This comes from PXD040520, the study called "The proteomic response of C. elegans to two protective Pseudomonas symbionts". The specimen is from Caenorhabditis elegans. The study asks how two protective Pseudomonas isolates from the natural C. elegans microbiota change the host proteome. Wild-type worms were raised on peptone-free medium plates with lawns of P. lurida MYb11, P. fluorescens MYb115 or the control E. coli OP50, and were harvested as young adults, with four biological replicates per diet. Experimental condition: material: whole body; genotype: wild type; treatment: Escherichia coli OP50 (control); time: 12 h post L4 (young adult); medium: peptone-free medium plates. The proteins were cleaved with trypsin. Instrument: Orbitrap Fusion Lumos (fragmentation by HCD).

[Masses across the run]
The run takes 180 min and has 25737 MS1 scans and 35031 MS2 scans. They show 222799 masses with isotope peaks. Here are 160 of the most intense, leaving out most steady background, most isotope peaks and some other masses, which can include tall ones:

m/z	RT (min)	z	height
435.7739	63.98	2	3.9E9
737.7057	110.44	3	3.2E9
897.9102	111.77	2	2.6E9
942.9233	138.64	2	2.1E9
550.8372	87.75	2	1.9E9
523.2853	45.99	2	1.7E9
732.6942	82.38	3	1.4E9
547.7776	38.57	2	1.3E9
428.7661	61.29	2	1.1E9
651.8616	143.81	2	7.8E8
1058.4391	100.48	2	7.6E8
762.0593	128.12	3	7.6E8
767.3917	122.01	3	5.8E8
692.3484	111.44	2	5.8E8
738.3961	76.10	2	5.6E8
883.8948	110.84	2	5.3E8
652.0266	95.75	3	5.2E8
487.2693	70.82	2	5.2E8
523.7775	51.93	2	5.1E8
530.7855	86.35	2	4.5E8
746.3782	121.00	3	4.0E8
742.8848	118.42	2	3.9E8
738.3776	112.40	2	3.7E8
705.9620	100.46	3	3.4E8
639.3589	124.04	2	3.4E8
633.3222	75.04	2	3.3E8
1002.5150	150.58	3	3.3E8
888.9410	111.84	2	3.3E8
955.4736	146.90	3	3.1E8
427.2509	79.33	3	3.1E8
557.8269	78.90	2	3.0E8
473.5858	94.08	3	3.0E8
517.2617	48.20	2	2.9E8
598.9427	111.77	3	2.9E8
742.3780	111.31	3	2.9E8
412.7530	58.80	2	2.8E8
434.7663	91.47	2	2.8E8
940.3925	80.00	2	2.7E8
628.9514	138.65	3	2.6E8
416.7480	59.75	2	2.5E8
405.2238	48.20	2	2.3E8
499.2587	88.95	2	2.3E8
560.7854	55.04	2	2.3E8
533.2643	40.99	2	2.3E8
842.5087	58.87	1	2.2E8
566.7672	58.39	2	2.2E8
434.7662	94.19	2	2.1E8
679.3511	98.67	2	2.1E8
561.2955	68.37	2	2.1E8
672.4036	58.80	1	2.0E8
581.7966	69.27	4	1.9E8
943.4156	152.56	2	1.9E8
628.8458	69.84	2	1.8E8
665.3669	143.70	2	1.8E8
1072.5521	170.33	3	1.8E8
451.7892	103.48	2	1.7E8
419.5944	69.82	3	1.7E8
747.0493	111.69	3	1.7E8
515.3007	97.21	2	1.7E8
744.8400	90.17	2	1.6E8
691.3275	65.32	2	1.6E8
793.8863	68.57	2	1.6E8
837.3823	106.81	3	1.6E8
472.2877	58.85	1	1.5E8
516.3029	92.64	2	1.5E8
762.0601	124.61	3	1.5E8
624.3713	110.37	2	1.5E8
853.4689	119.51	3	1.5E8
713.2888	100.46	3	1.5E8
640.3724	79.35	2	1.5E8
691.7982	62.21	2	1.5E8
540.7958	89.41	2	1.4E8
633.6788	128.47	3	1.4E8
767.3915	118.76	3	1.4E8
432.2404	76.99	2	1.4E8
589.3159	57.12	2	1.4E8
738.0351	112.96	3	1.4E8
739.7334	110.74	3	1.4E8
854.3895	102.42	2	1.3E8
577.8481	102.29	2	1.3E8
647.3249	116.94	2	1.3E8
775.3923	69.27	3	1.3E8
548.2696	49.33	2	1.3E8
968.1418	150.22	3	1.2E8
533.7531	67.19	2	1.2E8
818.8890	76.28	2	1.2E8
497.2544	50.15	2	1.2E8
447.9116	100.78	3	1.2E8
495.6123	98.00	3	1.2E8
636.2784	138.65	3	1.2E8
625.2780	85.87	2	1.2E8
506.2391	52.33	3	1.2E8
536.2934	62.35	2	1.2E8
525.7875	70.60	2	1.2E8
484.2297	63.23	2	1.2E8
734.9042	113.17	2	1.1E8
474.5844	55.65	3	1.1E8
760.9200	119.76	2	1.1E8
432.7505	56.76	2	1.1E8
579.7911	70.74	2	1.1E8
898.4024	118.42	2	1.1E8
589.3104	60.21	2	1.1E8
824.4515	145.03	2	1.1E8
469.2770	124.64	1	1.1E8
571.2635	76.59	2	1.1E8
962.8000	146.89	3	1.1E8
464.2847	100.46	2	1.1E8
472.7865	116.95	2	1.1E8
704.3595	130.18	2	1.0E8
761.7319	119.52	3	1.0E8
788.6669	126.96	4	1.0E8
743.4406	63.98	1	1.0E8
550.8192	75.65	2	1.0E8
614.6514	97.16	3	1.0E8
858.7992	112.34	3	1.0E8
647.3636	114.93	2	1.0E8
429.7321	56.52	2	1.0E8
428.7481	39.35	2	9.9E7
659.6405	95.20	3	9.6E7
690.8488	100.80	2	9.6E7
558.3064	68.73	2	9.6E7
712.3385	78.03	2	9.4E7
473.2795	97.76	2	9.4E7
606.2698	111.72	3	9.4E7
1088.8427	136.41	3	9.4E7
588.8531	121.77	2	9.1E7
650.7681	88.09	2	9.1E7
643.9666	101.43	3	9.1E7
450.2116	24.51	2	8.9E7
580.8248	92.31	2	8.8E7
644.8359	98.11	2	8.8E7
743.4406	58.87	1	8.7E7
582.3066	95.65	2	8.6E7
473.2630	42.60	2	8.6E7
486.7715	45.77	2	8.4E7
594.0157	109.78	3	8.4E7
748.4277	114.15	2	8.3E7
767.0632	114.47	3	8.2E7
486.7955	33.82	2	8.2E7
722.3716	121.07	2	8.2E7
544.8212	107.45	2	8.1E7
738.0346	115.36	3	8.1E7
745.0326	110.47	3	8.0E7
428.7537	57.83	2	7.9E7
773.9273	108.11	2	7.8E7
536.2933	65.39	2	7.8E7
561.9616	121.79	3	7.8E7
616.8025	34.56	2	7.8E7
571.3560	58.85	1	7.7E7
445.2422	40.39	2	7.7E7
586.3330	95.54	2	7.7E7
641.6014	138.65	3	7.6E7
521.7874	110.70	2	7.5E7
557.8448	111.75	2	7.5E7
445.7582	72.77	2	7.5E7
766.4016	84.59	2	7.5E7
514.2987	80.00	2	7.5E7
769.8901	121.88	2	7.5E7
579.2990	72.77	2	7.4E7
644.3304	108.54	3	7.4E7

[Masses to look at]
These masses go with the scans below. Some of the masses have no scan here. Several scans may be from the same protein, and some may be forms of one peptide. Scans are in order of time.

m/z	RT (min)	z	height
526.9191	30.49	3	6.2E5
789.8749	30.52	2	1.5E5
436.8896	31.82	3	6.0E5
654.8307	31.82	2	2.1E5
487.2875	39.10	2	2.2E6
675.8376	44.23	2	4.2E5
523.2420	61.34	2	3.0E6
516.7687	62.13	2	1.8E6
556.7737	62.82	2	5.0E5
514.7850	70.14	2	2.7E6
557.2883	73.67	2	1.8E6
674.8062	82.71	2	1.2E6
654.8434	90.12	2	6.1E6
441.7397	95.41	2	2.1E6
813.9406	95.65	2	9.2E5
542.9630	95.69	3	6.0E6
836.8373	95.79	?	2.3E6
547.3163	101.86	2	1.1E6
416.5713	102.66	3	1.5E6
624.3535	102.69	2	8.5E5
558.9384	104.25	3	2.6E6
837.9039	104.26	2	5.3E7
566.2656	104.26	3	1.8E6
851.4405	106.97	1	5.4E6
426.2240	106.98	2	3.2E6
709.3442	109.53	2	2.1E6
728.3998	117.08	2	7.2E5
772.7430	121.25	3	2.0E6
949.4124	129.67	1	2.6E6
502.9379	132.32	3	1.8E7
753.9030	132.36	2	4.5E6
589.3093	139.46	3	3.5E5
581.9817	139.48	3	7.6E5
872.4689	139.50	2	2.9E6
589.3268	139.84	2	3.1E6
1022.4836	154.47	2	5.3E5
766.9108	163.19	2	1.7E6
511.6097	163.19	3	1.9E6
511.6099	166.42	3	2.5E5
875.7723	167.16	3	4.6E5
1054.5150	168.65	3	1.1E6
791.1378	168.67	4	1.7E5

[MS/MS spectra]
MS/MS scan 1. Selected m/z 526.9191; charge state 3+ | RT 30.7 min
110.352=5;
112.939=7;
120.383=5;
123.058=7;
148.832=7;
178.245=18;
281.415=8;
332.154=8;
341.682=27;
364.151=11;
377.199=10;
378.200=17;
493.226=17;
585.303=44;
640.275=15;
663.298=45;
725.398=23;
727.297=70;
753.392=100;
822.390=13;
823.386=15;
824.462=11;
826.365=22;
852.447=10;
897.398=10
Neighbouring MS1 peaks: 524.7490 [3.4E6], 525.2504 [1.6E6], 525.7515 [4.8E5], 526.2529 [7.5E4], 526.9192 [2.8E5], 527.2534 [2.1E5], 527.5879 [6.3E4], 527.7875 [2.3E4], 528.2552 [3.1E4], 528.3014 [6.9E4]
Ranked matches: {"LGREEPAVSM(ox)DSSGK": "probable, 90%"}
Interpreted peaks:
mz,ion
753.392,b7
727.297,y7
663.298,y7-CH4SO
585.303,b5
341.682,b6²⁺
725.398,a7
826.365,y8
493.226,y5
378.200,y4
364.151,y7²⁺
897.398,y9
377.199,b7²⁺
332.154,y7-CH4SO²⁺

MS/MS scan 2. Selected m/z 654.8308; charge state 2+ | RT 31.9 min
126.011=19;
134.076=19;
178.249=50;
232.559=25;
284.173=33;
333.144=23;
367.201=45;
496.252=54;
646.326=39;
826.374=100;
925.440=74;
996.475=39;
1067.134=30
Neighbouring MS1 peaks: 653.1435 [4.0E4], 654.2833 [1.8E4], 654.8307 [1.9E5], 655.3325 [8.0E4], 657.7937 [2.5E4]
Ranked matches: {"QALAVSQDPDHK": "probable, 90%"}
Interpreted peaks:
mz,ion
826.374,y7
925.440,y8
496.252,y4
367.201,b4-NH3
646.326,precursor-NH3²⁺
996.475,y9
284.173,y2

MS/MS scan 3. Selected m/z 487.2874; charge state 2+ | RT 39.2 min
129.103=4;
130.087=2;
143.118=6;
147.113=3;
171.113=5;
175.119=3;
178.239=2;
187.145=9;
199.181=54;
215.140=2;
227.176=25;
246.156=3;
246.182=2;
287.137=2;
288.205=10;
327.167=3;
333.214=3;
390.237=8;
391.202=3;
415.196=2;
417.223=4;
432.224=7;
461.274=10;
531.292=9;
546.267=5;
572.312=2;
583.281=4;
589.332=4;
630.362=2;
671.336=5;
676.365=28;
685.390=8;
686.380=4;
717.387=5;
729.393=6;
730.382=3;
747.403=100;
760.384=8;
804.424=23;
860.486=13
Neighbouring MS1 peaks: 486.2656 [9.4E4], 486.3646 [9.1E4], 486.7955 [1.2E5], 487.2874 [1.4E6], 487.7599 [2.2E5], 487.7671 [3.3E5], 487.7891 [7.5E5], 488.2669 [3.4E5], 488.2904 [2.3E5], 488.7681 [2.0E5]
Ranked matches: {"LLASQAGSVK": "confident, 99%"}
Interpreted peaks:
mz,ion
747.403,y8
199.181,a2
676.365,y7
227.176,b2
860.486,y9
461.274,y5
390.237,y4
729.393,y8-H2O
589.332,y6
129.103,y1-H2O
147.113,y1
333.214,y3
730.382,y8-NH3
130.087,y1-NH3
287.137,int. ASQ
246.182,y2
572.312,y6-NH3

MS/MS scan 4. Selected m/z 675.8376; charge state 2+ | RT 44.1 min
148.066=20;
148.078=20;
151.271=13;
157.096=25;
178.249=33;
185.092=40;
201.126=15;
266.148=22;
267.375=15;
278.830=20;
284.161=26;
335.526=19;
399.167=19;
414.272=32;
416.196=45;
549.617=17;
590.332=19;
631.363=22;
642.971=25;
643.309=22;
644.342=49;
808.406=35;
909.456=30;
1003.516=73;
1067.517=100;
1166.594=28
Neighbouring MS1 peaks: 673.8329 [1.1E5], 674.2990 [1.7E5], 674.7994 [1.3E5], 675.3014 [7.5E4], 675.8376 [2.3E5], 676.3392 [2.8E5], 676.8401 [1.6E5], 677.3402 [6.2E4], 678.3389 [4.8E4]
Ranked matches: {"SPVGTTAM(ox)QVTSR": "probable, 90%"}
Interpreted peaks:
mz,ion
1067.517,y10
185.092,b2
808.406,y7
909.456,y8
1166.594,y11
284.161,b3
157.096,a2
266.148,b3-H2O
590.332,y5
201.126,int. VT

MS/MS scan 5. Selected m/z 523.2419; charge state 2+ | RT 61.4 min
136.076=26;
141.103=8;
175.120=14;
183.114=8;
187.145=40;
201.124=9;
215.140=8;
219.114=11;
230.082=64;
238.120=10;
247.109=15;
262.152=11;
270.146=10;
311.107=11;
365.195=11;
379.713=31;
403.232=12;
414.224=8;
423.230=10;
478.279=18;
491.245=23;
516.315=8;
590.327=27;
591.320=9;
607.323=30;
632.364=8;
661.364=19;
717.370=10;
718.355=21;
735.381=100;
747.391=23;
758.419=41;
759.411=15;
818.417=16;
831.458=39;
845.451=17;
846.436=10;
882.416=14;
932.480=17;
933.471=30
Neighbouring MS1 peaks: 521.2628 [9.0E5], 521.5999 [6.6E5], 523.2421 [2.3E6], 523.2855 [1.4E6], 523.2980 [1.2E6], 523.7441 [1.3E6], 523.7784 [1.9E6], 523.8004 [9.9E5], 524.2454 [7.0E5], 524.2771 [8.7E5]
Ranked matches: {"YM(ox)QEIW(kyn)R": "probable, 90%"}
Interpreted peaks:
mz,ion
735.381,y5
607.323,y4
136.076,Imm-Y
491.245,precursor-CH4SO²⁺
718.355,y5-NH3
478.279,y3
818.417,y6-CH4SO
247.109,b2-CH4SO
882.416,y6
175.120,y1
365.195,y2
311.107,b2
717.370,y5-H2O

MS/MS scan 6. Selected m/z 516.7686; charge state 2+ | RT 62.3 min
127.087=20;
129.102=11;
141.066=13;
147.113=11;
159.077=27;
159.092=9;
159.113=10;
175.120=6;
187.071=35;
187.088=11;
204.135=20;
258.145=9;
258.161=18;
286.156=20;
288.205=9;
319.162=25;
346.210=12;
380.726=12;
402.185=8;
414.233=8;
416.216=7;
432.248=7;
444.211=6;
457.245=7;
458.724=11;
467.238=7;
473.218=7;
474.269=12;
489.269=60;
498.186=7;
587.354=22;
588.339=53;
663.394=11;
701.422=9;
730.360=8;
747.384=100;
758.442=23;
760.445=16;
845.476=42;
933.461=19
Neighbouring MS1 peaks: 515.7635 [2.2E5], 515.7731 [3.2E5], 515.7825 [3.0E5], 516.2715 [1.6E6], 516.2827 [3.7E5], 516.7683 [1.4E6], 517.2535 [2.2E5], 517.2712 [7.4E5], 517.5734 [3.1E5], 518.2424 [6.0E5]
Ranked matches: {"VWC(cam)IQAQK": "confident, 99%"}
Interpreted peaks:
mz,ion
747.384,y6
587.354,y5
286.156,b2
933.461,y7
258.161,a2
346.210,y3
474.269,y4
458.724,y7-NH3²⁺
147.113,y1
129.102,y1-H2O
258.145,y2-NH3
159.092,Imm-W
730.360,y6-NH3
402.185,int. C(cam)IQ
467.238,y7²⁺
457.245,y4-NH3
473.218,int. C(cam)IQA

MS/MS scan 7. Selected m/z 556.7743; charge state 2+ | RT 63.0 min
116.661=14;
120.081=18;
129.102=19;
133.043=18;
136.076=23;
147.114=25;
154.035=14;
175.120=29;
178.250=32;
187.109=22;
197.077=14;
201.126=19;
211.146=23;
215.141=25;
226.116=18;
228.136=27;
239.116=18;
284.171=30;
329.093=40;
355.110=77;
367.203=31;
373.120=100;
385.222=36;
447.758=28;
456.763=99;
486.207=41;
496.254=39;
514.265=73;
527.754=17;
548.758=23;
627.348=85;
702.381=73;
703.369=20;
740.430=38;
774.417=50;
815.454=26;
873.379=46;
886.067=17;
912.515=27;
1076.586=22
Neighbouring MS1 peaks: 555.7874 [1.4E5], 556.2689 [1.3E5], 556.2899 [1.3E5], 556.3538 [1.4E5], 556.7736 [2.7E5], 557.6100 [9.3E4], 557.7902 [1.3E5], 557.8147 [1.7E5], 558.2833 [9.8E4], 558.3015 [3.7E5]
Ranked matches: {"(pyro)-QTC(cam)LIETHK": "confident, 99%"}
Interpreted peaks:
mz,ion
373.120,b3
627.348,y5
355.110,b3-H2O
514.265,y4
486.207,b4
496.254,y4-H2O
740.430,y6
385.222,y3
284.171,y2
147.114,y1
129.102,y1-H2O
133.043,Imm-C(cam)
239.116,int. TH

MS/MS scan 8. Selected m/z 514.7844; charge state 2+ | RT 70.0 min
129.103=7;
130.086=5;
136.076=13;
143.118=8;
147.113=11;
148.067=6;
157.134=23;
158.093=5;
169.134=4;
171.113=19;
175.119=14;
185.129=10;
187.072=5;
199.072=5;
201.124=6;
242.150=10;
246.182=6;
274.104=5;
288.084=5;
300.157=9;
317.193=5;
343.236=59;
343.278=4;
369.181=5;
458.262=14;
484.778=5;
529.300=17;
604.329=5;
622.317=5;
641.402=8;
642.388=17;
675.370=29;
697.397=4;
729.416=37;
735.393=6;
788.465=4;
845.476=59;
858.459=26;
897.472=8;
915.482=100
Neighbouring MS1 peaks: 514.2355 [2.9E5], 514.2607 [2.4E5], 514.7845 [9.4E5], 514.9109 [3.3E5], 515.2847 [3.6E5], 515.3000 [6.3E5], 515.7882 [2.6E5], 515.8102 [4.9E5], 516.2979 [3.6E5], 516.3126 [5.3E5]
Ranked matches: {"IGESLADPVK": "confident, 99%"}
Interpreted peaks:
mz,ion
915.482,y9
343.236,y3
729.416,y7
858.459,y8
171.113,b2
642.388,y6
529.300,y5
458.262,y4
147.113,y1
300.157,b3
143.118,a2
897.472,y9-H2O
129.103,y1-H2O
246.182,y2
201.124,int. SL
187.072,int. GE
130.086,y1-NH3
274.104,int. GES
369.181,b4-H2O
Further peaks fit a co-eluting peptide: ALGIAQESLK (2+), giving b2 185.129, b3 242.150, y5 604.329, y6 675.370, y8 845.476

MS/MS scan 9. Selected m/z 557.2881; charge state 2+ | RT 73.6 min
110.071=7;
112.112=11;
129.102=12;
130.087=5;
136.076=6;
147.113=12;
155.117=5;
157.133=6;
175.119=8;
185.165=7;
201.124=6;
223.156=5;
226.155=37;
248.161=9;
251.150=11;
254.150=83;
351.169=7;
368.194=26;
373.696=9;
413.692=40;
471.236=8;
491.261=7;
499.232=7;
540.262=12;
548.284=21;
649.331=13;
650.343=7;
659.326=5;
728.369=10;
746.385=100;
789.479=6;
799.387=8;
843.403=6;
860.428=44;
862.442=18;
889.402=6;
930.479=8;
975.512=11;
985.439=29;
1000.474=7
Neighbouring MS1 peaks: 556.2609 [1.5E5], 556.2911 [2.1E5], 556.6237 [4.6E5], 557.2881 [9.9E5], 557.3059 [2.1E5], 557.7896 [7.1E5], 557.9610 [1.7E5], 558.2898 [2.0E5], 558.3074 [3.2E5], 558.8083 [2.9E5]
Ranked matches: unidentified

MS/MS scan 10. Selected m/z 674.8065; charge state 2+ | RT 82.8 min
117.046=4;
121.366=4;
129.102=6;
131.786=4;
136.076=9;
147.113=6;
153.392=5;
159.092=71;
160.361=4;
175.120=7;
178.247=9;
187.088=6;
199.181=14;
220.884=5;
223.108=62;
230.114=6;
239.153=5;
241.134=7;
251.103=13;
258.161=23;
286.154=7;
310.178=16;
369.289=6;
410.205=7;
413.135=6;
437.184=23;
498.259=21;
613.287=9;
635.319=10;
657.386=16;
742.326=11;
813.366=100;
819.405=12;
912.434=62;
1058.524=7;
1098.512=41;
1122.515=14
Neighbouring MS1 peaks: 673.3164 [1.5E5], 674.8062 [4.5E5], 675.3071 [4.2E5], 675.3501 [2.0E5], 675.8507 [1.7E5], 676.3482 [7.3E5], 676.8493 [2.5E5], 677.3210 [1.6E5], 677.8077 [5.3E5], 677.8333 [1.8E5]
Ranked matches: {"SYWVAEDSTYK": "confident, 99%"}
Interpreted peaks:
mz,ion
813.366,y7
159.092,Imm-W
912.434,y8
223.108,a2
1098.512,y9
437.184,b3
258.161,int. WV-CO
498.259,y4
310.178,y2
251.103,b2
742.326,y6
613.287,y5
136.076,Imm-Y
286.154,int. WV
147.113,y1
129.102,y1-H2O

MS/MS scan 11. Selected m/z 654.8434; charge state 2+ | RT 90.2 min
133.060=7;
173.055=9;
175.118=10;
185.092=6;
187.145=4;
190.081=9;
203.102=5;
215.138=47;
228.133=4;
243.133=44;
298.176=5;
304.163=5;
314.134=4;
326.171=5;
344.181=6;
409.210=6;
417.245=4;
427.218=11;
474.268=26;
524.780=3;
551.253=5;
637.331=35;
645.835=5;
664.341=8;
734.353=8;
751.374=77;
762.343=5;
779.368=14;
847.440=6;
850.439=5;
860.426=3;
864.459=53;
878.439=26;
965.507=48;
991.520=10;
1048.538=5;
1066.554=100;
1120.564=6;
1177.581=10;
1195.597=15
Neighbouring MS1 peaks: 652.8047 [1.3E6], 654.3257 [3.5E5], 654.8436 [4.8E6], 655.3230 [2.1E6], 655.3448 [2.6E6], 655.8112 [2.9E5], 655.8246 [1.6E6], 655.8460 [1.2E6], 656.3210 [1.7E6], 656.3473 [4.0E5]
Ranked matches: {"LETTLNYGLER": "confident, 99%"}
Interpreted peaks:
mz,ion
1066.554,y9
751.374,y6
864.459,y7
965.507,y8
215.138,a2
243.133,b2
637.331,y5
474.268,y4
1195.597,y10
427.218,b4-H2O
175.118,y1
1177.581,y10-H2O
734.353,y6-NH3
185.092,int. TT-H2O
344.181,b3
847.440,y7-NH3
304.163,y2
645.835,precursor-H2O²⁺
203.102,int. TT
326.171,b3-H2O
1048.538,y9-H2O
417.245,y3
228.133,int. LN
524.780,y9-H2O²⁺

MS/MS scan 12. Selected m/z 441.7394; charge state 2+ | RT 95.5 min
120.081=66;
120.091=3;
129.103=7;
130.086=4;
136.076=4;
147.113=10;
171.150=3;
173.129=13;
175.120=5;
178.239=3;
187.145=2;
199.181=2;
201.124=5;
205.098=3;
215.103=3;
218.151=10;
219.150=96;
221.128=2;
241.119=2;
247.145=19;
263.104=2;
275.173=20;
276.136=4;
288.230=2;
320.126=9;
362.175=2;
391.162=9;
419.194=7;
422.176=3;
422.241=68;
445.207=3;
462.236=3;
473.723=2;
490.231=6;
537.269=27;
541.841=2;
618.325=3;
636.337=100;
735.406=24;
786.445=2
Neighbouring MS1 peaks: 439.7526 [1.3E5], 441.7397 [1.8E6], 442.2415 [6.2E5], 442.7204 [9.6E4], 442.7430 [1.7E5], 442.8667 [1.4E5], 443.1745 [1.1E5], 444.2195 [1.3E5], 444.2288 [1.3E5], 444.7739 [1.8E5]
Ranked matches: {"FVVDFGAK": "confident, 99%"}
Interpreted peaks:
mz,ion
636.337,y6
219.150,a2
422.241,y4
120.081,Imm-F
537.269,y5
735.406,y7
275.173,y3
247.145,b2
218.151,y2
147.113,y1
320.126,int. DFG
391.162,int. DFGA
129.103,y1-H2O
419.194,int. VDFG
201.124,y2-NH3
130.086,y1-NH3
276.136,int. FGA
205.098,int. FG
618.325,y6-H2O
215.103,int. VD
263.104,int. DF
362.175,int. VDF

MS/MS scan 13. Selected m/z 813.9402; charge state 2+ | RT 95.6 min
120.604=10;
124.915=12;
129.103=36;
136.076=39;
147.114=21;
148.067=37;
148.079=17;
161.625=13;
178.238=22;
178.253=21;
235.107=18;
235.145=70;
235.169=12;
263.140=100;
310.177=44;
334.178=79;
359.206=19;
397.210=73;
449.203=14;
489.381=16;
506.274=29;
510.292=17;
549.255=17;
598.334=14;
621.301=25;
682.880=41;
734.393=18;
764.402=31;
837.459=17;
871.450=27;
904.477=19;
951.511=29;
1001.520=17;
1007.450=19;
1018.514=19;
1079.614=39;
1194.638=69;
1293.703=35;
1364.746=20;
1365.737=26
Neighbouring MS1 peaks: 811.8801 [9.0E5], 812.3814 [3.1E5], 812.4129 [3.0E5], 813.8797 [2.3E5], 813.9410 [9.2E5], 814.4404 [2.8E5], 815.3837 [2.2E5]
Ranked matches: {"VYAVDKDLNVISYK": "confident, 99%"}
Interpreted peaks:
mz,ion
263.140,b2
334.178,b3
397.210,y3
235.145,a2
1194.638,y10
310.177,y2
682.880,y12²⁺
1079.614,y9
136.076,Imm-Y
129.103,y1-H2O
1293.703,y11
764.402,y13²⁺
951.511,y8
147.114,y1
1364.746,y12
1018.514,b9
904.477,b8
235.107,int. YA
510.292,y4
449.203,int. YAVD

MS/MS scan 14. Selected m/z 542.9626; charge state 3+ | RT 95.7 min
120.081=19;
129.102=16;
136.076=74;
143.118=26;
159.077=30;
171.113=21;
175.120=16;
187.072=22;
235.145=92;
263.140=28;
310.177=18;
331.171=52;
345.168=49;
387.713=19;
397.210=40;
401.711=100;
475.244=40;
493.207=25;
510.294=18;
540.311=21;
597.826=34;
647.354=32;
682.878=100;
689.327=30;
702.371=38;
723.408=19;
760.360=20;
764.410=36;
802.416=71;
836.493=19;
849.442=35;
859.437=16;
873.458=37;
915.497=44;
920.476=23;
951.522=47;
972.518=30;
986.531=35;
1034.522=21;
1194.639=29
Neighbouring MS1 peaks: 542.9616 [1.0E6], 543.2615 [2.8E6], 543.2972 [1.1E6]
Same neutral mass as scan 13, in a different charge state and at about the same time. Recurring here: that scan's b2, y2, y3, y4, y8, y10, y12²⁺ and y13²⁺.
Ranked matches: {"VYAVDKDLNVISYK": "confident, 99%"}
Interpreted peaks:
mz,ion
682.878,y12²⁺
235.145,a2
136.076,Imm-Y
951.522,y8
397.210,y3
764.410,y13²⁺
597.826,y10²⁺
647.354,y11²⁺
1194.639,y10
263.140,b2
143.118,int. AV-CO
540.311,y9²⁺
171.113,int. AV
723.408,y6
836.493,y7
310.177,y2
510.294,y4
129.102,y1-H2O
Further peaks fit a co-eluting peptide: GETGTFNAFNIYHR (3+), giving y1 175.120, b2 187.072, y3 475.244, y5 702.371, y6 849.442, y7 920.476, y8 1034.522

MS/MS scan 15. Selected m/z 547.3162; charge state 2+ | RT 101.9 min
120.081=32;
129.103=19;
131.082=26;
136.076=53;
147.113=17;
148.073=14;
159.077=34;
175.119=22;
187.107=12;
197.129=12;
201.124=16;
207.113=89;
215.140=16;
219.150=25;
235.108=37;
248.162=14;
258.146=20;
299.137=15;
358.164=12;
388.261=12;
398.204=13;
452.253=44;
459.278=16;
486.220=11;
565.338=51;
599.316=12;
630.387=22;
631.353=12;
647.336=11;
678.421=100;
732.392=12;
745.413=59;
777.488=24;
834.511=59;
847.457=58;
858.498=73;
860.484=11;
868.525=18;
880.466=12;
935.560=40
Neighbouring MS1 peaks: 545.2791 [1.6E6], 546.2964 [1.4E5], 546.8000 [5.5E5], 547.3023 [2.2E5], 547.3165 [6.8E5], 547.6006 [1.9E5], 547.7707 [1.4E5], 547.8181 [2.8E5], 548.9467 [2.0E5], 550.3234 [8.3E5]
Ranked matches: {"SATGVILGFTK": "confident, 99%"}
Interpreted peaks:
mz,ion
678.421,y6
834.511,y8
565.338,y5
452.253,y4
935.560,y9
159.077,b2
120.081,Imm-F
131.082,a2
777.488,y7
258.146,int. TGV
129.103,y1-H2O
147.113,y1
459.278,y9-H2O²⁺
299.137,b4-H2O
248.162,y2
398.204,b5-H2O

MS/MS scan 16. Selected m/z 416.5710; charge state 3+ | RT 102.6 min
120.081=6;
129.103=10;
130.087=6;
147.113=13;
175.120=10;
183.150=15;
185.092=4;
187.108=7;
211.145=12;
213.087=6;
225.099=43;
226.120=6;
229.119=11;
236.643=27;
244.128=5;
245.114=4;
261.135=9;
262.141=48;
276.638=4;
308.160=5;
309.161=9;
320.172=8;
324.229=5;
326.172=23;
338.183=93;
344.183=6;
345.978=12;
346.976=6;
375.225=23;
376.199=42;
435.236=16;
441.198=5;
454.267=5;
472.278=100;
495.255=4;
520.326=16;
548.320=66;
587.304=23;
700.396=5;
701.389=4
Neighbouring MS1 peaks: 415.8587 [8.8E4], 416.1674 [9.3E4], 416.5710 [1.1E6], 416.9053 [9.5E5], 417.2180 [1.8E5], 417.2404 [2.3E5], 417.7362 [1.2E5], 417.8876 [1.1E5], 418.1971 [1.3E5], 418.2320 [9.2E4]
Ranked matches: {"SHLPLIDPLDK": "confident, 99%"}
Interpreted peaks:
mz,ion
472.278,y4
338.183,b3
548.320,b5
262.141,y2
225.099,b2
236.643,y4²⁺
326.172,int. IDP
375.225,y3
587.304,y5
520.326,a5
435.236,b4
183.150,int. LP-CO
147.113,y1
211.145,int. LP
229.119,int. ID
129.103,y1-H2O
320.172,b3-H2O
213.087,int. DP
130.087,y1-NH3
454.267,y4-H2O
324.229,int. LPL
244.128,y2-H2O
441.198,int. DPLD
700.396,y6
245.114,y2-NH3
185.092,int. DP-CO

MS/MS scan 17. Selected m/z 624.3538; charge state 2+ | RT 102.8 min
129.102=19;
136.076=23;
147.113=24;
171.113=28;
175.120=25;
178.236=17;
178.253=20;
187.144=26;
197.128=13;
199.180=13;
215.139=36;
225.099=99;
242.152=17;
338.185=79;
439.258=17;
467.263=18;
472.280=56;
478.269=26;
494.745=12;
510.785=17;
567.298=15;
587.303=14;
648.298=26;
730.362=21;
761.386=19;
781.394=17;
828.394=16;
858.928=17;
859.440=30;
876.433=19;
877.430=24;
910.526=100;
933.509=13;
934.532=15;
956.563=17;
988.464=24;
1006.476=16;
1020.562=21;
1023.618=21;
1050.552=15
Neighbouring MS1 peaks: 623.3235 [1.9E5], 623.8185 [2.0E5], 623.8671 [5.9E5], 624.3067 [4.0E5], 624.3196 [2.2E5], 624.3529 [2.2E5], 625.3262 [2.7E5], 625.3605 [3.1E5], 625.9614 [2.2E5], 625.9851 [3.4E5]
The same neutral mass as scan 16, in a different charge state and at about the same time. Recurring here: that scan's b2, b3, y1, y4 and y5.
Ranked matches: {"SHLPLIDPLDK": "confident, 99%"}
Interpreted peaks:
mz,ion
910.526,y8
225.099,b2
338.185,b3
472.280,y4
147.113,y1
1023.618,y9
129.102,y1-H2O
439.258,int. PLID
587.303,y5

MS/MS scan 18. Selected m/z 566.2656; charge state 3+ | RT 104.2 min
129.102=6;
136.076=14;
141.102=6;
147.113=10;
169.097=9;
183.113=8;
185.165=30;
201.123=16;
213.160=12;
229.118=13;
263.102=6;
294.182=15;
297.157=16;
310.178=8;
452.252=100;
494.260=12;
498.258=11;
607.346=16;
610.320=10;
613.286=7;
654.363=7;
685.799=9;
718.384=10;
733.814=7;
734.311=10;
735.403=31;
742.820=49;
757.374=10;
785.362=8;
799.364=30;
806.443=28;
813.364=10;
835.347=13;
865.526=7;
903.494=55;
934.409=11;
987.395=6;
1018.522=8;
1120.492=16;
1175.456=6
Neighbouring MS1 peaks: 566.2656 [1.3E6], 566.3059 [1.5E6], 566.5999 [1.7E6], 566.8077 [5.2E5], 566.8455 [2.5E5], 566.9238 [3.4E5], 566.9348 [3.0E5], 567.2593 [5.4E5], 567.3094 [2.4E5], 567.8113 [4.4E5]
Against scan 10, this peptide measures about 348.18 Da heavier. Recurring here: that scan's y1, y2, y4 and y5.
Ranked matches: {"VLNSYWVAEDSTYK plus a sodium ion in place of a proton (+21.982 Da), site not determined": "probable, 90%"}
Interpreted peaks:
mz,ion
742.820,y12²⁺
185.165,a2
799.364,y13²⁺
1120.492,y9
136.076,Imm-Y
835.347,y7
213.160,b2
498.258,y4
934.409,y8
734.311,y12-NH3²⁺
147.113,y1
685.799,y11²⁺
310.178,y2
733.814,y12-H2O²⁺
613.286,y5
129.102,y1-H2O

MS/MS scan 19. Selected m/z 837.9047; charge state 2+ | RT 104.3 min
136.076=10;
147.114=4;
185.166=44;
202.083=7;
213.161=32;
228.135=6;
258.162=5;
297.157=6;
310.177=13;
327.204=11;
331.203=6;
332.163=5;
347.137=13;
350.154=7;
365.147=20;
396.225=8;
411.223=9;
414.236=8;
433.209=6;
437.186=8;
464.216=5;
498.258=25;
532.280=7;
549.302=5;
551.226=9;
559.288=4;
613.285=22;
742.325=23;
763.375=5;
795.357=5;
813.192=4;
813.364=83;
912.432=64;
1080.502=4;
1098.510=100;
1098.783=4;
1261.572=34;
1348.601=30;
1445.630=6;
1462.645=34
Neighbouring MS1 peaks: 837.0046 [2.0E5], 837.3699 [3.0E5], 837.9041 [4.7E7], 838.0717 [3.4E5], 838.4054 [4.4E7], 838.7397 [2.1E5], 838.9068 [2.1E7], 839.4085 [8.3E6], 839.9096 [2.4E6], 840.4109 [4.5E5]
Relative to scan 18, this peptide measures about 21.98 Da lighter. Recurring here: that scan's b2, y1, y2, y4 and y5. Shifted by that mass: that scan's y7 to 813.364, y8 to 912.432, y9 to 1098.510.
Ranked matches: {"VLNSYWVAEDSTYK": "confident, 99%"}
Interpreted peaks:
mz,ion
1098.510,y9
813.364,y7
912.432,y8
185.166,a2
1261.572,y10
1462.645,y12
213.161,b2
1348.601,y11
498.258,y4
742.325,y6
613.285,y5
365.147,int. NSY
347.137,int. NSY-H2O
310.177,y2
327.204,b3
136.076,Imm-Y
411.223,y3
551.226,int. NSYW
437.186,int. SYW
396.225,b4-H2O
414.236,b4
202.083,int. NS
228.135,int. LN
1445.630,y12-NH3
795.357,y7-H2O
763.375,b6
147.114,y1
559.288,b5-H2O
1080.502,y9-H2O

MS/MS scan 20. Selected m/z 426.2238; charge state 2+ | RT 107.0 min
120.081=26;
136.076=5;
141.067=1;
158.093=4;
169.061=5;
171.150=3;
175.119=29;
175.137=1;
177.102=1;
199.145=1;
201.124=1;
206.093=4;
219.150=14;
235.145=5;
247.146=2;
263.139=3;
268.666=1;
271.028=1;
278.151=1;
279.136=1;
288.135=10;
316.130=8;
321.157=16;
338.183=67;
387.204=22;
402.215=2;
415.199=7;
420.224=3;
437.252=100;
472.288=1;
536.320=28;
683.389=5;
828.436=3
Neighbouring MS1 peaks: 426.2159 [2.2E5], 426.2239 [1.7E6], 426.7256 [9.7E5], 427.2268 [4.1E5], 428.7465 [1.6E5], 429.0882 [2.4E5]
Ranked matches: {"(pyro)-QGFVVYR": "confident, 99%"}
Interpreted peaks:
mz,ion
437.252,y3
338.183,y2
175.119,y1
536.320,y4
120.081,Imm-F
387.204,a4
321.157,y2-NH3
219.150,int. FV-CO
288.135,a3
316.130,b3
415.199,b4
683.389,y5
235.145,int. VY-CO
136.076,Imm-Y
169.061,b2
158.093,y1-NH3
171.150,int. VV-CO
420.224,y3-NH3
263.139,int. VY
247.146,int. FV
199.145,int. VV
268.666,y4²⁺
141.067,a2

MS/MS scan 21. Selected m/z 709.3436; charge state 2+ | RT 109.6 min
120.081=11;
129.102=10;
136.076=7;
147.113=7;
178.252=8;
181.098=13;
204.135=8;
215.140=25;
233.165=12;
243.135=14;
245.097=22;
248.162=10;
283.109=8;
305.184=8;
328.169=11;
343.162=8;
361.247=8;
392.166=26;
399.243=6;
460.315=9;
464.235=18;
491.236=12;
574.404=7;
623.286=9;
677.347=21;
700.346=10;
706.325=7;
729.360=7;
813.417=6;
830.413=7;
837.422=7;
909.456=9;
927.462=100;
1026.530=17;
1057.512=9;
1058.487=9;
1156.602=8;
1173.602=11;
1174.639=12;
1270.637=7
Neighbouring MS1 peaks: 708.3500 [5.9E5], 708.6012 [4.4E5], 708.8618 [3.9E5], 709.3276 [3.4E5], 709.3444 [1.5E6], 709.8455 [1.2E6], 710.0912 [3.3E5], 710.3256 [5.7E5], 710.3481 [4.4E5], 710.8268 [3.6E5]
Ranked matches: {"M(ox)PFVPTNYFTGK": "confident, 99%"}
Interpreted peaks:
mz,ion
927.462,y8
392.166,b3
245.097,b2
677.347,precursor-CH4SO²⁺
464.235,y8²⁺
1026.530,y9
181.098,b2-CH4SO
491.236,b4
120.081,Imm-F
328.169,b3-CH4SO
1173.602,y10
129.102,y1-H2O
700.346,precursor-H2O²⁺
909.456,y8-H2O
623.286,int. PTNYF
204.135,y2
305.184,y3
729.360,y6
830.413,y7
136.076,Imm-Y
147.113,y1

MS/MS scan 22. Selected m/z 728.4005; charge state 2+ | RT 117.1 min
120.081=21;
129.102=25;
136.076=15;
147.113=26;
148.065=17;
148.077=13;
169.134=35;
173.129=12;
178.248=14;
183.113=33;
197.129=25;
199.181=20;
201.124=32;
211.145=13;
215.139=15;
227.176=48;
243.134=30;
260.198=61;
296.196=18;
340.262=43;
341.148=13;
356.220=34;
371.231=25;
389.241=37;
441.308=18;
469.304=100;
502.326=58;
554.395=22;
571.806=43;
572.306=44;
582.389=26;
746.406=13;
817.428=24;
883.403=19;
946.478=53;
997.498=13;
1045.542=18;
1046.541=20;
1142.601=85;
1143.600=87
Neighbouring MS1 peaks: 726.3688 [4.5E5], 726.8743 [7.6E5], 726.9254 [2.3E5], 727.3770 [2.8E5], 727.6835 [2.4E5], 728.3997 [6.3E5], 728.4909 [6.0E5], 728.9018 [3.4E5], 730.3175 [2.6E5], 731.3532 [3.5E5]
Ranked matches: {"VTLPVEADEELLK": "probable, 90%", "VTLPVEADELELK": "unlikely, 5%"}
Interpreted peaks under the best match:
mz,ion
1143.600,y10 iso1
1142.601,y10
260.198,y2
502.326,y4
946.478,y8
572.306,y10²⁺ iso1
571.806,y10²⁺
356.220,int. ELL
183.113,b2-H2O
201.124,b2
147.113,y1
129.102,y1-H2O
817.428,y7
1046.541,y9 iso1
1045.542,y9
296.196,b3-H2O
746.406,y6
173.129,a2

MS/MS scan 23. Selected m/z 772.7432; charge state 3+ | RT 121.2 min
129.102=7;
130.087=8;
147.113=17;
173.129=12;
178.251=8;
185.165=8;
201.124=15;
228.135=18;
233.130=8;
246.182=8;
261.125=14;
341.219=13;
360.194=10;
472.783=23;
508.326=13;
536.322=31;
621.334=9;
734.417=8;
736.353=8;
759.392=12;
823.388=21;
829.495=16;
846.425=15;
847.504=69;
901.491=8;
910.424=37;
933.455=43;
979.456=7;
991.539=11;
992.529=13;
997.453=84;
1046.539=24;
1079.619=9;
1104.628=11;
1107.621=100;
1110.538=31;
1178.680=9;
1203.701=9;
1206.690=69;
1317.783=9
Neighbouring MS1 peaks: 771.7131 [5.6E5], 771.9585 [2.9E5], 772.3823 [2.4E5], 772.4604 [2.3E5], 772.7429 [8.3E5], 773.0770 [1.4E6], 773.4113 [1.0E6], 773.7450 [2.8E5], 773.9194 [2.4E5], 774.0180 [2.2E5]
Ranked matches: {"SLVVHPTLPYVISSSDDM(ox)LVK": "confident, 99%"}
Interpreted peaks:
mz,ion
1107.621,b10
997.453,y9
847.504,b8
1206.690,b11
933.455,y9-CH4SO
910.424,y8
1110.538,y10
536.322,b5
1046.539,y10-CH4SO
472.783,b9²⁺
823.388,y7
147.113,y1
829.495,b8-H2O
201.124,b2
846.425,y8-CH4SO
261.125,int. PY
508.326,a5
173.129,a2
759.392,y7-CH4SO
360.194,int. PYV
621.334,y5
233.130,int. PY-CO
130.087,y1-NH3
736.353,y6
246.182,y2
734.417,b7
129.102,y1-H2O

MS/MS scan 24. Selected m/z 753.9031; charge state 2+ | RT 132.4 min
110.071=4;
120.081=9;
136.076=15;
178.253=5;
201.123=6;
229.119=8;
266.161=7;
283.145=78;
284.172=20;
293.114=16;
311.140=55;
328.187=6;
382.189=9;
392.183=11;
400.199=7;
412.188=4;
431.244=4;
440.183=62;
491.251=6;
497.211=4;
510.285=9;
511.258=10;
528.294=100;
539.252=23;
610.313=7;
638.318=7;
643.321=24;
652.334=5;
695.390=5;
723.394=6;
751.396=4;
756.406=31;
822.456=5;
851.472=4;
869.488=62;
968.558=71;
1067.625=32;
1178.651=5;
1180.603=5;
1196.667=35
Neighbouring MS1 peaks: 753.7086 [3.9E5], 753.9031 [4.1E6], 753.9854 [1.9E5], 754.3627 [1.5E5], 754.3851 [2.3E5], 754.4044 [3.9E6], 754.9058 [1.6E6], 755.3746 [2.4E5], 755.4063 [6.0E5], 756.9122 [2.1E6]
Ranked matches: {"FYEVVLIDPFHK": "confident, 99%"}
Interpreted peaks:
mz,ion
528.294,y4
283.145,a2
968.558,y8
869.488,y7
440.183,b3
311.140,b2
1196.667,y10
1067.625,y9
756.406,y6
643.321,y5
539.252,b4
284.172,y2
293.114,int. YE
136.076,Imm-Y
392.183,int. YEV
511.258,a4
120.081,Imm-F
510.285,y4-H2O
382.189,int. PFH
229.119,int. EV
638.318,b5
266.161,y2-H2O
201.123,int. EV-CO
328.187,int. EVV
491.251,int. YEVV
1178.651,y10-H2O
412.188,a3
110.071,Imm-H
851.472,y7-H2O
431.244,y3

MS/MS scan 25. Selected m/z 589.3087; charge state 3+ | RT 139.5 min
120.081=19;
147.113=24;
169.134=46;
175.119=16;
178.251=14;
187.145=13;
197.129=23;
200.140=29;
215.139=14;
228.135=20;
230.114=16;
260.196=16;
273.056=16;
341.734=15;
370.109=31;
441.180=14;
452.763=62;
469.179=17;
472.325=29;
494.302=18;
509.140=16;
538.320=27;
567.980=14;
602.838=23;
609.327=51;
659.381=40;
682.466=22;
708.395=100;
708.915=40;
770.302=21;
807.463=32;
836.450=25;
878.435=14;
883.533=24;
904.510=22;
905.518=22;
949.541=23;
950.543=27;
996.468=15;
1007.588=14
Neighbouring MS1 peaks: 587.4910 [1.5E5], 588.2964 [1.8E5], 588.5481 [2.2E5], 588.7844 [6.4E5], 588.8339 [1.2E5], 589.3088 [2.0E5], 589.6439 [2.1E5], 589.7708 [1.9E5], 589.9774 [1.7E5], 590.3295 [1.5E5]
Ranked matches: {"SDM(ox)VLEGISGGPLLALR + a sodium ion in place of a proton (+21.982 Da) (site open)": "probable, 90%"}
Interpreted peaks:
mz,ion
659.381,y13²⁺
708.915,y14²⁺
472.325,y4
883.533,y9
602.838,y12²⁺
682.466,y6
770.302,b7
175.119,y1
341.734,y6²⁺
567.980,precursor-CH4SO³⁺

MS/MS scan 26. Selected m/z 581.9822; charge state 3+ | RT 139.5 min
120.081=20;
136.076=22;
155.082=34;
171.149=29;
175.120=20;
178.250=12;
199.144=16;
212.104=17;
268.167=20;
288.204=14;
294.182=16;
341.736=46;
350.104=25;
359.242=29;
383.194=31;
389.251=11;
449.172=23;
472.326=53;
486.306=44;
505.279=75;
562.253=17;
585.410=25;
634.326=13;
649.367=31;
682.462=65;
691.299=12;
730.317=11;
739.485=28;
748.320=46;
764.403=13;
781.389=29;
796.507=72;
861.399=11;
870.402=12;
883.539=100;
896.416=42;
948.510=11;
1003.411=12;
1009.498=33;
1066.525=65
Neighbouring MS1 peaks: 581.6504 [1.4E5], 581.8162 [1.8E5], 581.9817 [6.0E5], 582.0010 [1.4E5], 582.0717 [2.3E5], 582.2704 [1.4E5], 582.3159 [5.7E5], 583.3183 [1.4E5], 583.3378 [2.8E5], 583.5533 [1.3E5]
Against scan 25, the neutral mass is about 21.98 Da lighter. Shared peaks include scan 25's y1, y4, y6, y6²⁺ and y9. Moved by the same mass: scan 25's b7 to 748.320.
Ranked matches: {"SDM(ox)VLEGISGGPLLALR": "confident, 99%"}
Interpreted peaks:
mz,ion
883.539,y9
796.507,y8
682.462,y6
472.326,y4
748.320,b7
341.736,y6²⁺
155.082,int. GP
359.242,y3
739.485,y7
585.410,y5
350.104,b3
449.172,b4
268.167,int. GPL
175.120,y1
562.253,b5
212.104,int. GGP
288.204,y2
691.299,b6
861.399,b8
730.317,b7-H2O

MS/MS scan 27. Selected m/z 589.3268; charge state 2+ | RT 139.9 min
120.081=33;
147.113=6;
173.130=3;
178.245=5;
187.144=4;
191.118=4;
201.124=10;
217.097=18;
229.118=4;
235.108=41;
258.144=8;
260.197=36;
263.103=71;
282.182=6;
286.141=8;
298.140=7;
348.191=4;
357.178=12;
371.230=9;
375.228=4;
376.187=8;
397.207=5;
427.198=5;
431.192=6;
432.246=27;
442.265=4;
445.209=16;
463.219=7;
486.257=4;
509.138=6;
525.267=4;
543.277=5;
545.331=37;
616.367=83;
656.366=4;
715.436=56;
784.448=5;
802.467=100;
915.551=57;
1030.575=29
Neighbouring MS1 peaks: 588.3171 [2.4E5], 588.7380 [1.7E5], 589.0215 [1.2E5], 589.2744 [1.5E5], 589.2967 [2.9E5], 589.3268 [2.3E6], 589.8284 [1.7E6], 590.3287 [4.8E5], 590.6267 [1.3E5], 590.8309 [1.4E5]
Ranked matches: {"FDLSVALGDLK": "confident, 99%"}
Interpreted peaks:
mz,ion
802.467,y8
616.367,y6
263.103,b2
915.551,y9
715.436,y7
235.108,a2
545.331,y5
260.197,y2
120.081,Imm-F
1030.575,y10
432.246,y4
445.209,b4-H2O
357.178,int. ALGD
201.124,int. LS
371.230,int. LSVA
286.141,int. LGD
376.187,b3
258.144,int. SVA
463.219,b4
147.113,y1
229.118,int. DL
348.191,a3
375.228,y3
173.130,int. LS-CO

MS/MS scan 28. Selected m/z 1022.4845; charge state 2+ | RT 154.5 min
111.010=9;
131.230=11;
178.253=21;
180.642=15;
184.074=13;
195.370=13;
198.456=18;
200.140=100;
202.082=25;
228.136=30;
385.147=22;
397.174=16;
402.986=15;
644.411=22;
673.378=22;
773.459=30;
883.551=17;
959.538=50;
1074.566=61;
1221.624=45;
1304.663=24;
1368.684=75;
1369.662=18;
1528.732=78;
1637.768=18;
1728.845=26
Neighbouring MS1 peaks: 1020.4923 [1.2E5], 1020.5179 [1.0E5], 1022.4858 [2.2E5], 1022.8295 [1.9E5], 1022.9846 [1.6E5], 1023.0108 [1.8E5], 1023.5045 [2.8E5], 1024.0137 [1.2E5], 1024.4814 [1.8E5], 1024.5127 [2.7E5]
Ranked matches: {"SNNSLC(cam)FFDWESAVLVR": "confident, 99%"}
Interpreted peaks:
mz,ion
1528.732,y12
1368.684,y11
1074.566,y9
959.538,y8
1221.624,y10
773.459,y7
1728.845,y14
202.082,b2
644.411,y6
385.147,b4-H2O
184.074,b2-H2O

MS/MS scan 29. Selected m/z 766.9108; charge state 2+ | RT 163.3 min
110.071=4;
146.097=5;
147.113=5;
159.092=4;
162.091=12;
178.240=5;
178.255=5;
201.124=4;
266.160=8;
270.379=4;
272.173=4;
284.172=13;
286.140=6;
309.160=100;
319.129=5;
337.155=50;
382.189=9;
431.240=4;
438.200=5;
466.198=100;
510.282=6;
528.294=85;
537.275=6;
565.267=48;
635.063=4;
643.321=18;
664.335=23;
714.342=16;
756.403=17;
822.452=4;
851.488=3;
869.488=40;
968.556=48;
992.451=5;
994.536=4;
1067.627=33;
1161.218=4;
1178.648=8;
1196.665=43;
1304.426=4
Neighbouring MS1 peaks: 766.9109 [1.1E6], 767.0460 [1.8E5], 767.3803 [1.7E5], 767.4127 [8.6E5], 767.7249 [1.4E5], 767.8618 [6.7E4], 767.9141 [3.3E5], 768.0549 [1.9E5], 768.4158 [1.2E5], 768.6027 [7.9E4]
Compared with scan 24, this peptide measures about 26.02 Da heavier. Shared peaks include scan 24's y3, y4, y5, y6, y7, y8, y9 and y10. Shifted by that mass: scan 24's b2 to 337.155, b3 to 466.198, b4 to 565.267, b5 to 664.335.
Ranked matches: {"(+26)-FYEVVLIDPFHK": "probable, 85%"}
Interpreted peaks:
mz,ion
309.160,a2
466.198,b3
528.294,y4
337.155,b2
968.556,y8
565.267,b4
1196.665,y10
869.488,y7
1067.627,y9
664.335,b5
643.321,y5
756.403,y6
284.172,y2
382.189,int. PFH
266.160,y2-H2O
1178.648,y10-H2O
510.282,y4-H2O
537.275,a4
438.200,a3
147.113,y1
146.097,a1
110.071,Imm-H
431.240,y3

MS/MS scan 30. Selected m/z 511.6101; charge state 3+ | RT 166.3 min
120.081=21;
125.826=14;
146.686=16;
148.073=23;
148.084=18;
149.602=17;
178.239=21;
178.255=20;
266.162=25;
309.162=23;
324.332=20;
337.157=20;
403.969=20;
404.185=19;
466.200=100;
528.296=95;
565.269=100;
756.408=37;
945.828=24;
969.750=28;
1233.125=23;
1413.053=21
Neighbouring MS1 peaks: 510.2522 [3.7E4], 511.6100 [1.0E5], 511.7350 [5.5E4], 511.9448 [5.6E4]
Ranked matches: {"(+26)-FYEVVLIDPFHK": "possible, 40%"}
Interpreted peaks:
mz,ion
466.200,b3
565.269,b4
528.296,y4
756.408,y6
266.162,y2-H2O
309.162,a2
120.081,Imm-F
337.157,b2

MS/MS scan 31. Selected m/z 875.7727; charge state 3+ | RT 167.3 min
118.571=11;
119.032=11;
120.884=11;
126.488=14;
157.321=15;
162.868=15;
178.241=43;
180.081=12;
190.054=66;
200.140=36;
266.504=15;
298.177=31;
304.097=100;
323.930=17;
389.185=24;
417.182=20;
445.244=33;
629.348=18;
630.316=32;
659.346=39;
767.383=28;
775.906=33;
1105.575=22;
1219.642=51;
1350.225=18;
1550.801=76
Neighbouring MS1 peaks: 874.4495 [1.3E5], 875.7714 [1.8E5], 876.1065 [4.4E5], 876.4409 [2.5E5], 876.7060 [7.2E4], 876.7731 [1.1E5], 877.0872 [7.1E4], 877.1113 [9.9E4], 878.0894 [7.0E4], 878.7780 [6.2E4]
Ranked matches: {"(ac)-M(ox)NIPSLFVDPFSPLLEHPTEQR": "probable, 90%"}
Interpreted peaks:
mz,ion
304.097,b2
1550.801,y13
190.054,b1
1219.642,y10
659.346,int. PSLFVD
775.906,y13²⁺
445.244,int. PSLF
630.316,y5
298.177,int. IPS
767.383,y6
389.185,a3
1105.575,y9-NH3
417.182,b3

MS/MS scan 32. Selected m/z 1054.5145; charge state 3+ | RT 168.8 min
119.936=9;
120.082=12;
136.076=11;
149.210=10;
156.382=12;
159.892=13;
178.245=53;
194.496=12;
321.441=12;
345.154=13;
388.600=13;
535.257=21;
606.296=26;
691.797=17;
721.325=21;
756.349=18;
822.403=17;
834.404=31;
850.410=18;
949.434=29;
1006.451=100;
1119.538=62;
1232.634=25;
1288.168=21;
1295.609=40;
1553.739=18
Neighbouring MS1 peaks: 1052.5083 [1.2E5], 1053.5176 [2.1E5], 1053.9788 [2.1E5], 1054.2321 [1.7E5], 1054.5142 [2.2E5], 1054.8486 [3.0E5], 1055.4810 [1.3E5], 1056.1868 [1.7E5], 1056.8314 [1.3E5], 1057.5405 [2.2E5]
Ranked matches: {"LADDSAAAESHNISFLSSLLLGDIDAC(cam)LDK": "probable, 90%"}
Interpreted peaks:
mz,ion
1006.451,y9
1119.538,y10
1295.609,b13
834.404,y7
949.434,y8
606.296,y5
1232.634,y11
535.257,y4
721.325,y6
756.349,b15-H2O²⁺
120.082,Imm-F

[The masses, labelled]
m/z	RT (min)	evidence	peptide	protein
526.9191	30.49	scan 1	LGREEPAVSM(ox)DSSGK	copb-2
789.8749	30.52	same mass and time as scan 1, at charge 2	LGREEPAVSM(ox)DSSGK	copb-2
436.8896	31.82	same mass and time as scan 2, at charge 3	QALAVSQDPDHK	copb-2
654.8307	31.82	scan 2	QALAVSQDPDHK	copb-2
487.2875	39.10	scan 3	LLASQAGSVK	gcst-1
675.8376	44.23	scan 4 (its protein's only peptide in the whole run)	SPVGTTAM(ox)QVTSR	hpo-8 (rests on one peptide)
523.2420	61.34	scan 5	YM(ox)QEIW(kyn)R	rpl-15
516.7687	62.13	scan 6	VWC(cam)IQAQK	copb-2
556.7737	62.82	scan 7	(pyro)-QTC(cam)LIETHK	gcst-1
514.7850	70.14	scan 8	IGESLADPVK	copb-2
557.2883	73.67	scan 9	unknown	-
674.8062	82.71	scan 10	SYWVAEDSTYK	rpl-15
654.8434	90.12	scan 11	LETTLNYGLER	copb-2
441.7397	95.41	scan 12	FVVDFGAK	gcst-1
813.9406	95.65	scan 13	VYAVDKDLNVISYK	copb-2
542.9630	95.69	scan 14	VYAVDKDLNVISYK	copb-2
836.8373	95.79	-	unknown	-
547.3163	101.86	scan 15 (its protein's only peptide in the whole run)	SATGVILGFTK	C05D12.3 (rests on one peptide)
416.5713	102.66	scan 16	SHLPLIDPLDK	gcst-1
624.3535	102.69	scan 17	SHLPLIDPLDK	gcst-1
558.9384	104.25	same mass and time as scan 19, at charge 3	VLNSYWVAEDSTYK	rpl-15
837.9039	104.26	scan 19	VLNSYWVAEDSTYK	rpl-15
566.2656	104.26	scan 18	VLNSYWVAEDSTYK with a sodium ion in place of a proton (+21.982 Da); the site is not settled	rpl-15
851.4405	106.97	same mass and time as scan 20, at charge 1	(pyro)-QGFVVYR	rpl-15
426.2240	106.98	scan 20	(pyro)-QGFVVYR	rpl-15
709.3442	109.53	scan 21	M(ox)PFVPTNYFTGK	gcst-1
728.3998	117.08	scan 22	VTLPVEADEELLK	Y51H4A.7
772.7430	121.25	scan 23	SLVVHPTLPYVISSSDDM(ox)LVK	copb-2
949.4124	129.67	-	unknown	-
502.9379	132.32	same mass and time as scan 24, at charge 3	FYEVVLIDPFHK	rpl-15
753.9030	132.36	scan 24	FYEVVLIDPFHK	rpl-15
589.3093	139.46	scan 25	SDM(ox)VLEGISGGPLLALR with a sodium ion in place of a proton (+21.982 Da); the site is not settled	copb-2
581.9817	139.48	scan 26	SDM(ox)VLEGISGGPLLALR	copb-2
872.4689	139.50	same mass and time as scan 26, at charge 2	SDM(ox)VLEGISGGPLLALR	copb-2
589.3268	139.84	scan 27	FDLSVALGDLK	copb-2
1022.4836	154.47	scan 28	SNNSLC(cam)FFDWESAVLVR	copb-2
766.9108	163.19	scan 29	(+26)-FYEVVLIDPFHK	rpl-15
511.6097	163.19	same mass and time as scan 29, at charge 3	(+26)-FYEVVLIDPFHK	rpl-15
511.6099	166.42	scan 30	(+26)-FYEVVLIDPFHK (only a guess)	rpl-15, if the peptide is right
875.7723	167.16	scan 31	(ac)-M(ox)NIPSLFVDPFSPLLEHPTEQR	Y51H4A.7
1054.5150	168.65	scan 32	LADDSAAAESHNISFLSSLLLGDIDAC(cam)LDK	copb-2
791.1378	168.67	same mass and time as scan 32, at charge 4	LADDSAAAESHNISFLSSLLLGDIDAC(cam)LDK	copb-2

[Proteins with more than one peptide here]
- Scans 1, 2, 6, 8, 11, 13, 14, 23, 25, 26, 27, 28 and 32: 11 peptides of Probable coatomer subunit beta' (copb-2, Q20168). These scans cover residues 104-124, 263-281, 299-313, 429-462, 572-585, 632-654, 714-743 and 787-796 of its 1000 residues.
- Scans 3, 7, 12, 16, 17 and 21: 5 peptides of Aminomethyltransferase (gcst-1, Q22968). These scans cover residues 27-35, 241-250, 330-340, 375-382 and 391-402 of its 402 residues.
- Scans 5, 10, 18, 19, 20, 24 and 29: 5 peptides of Large ribosomal subunit protein eL15 (rpl-15, P91374). These scans cover residues 6-12, 57-63 and 115-140 of its 204 residues. Scan 30 may belong here too.
- Scans 22 and 31: 2 peptides of Probable urocanate hydratase (Y51H4A.7, Q9NAE2). These scans cover residues 1-22 and 654-666 of its 670 residues.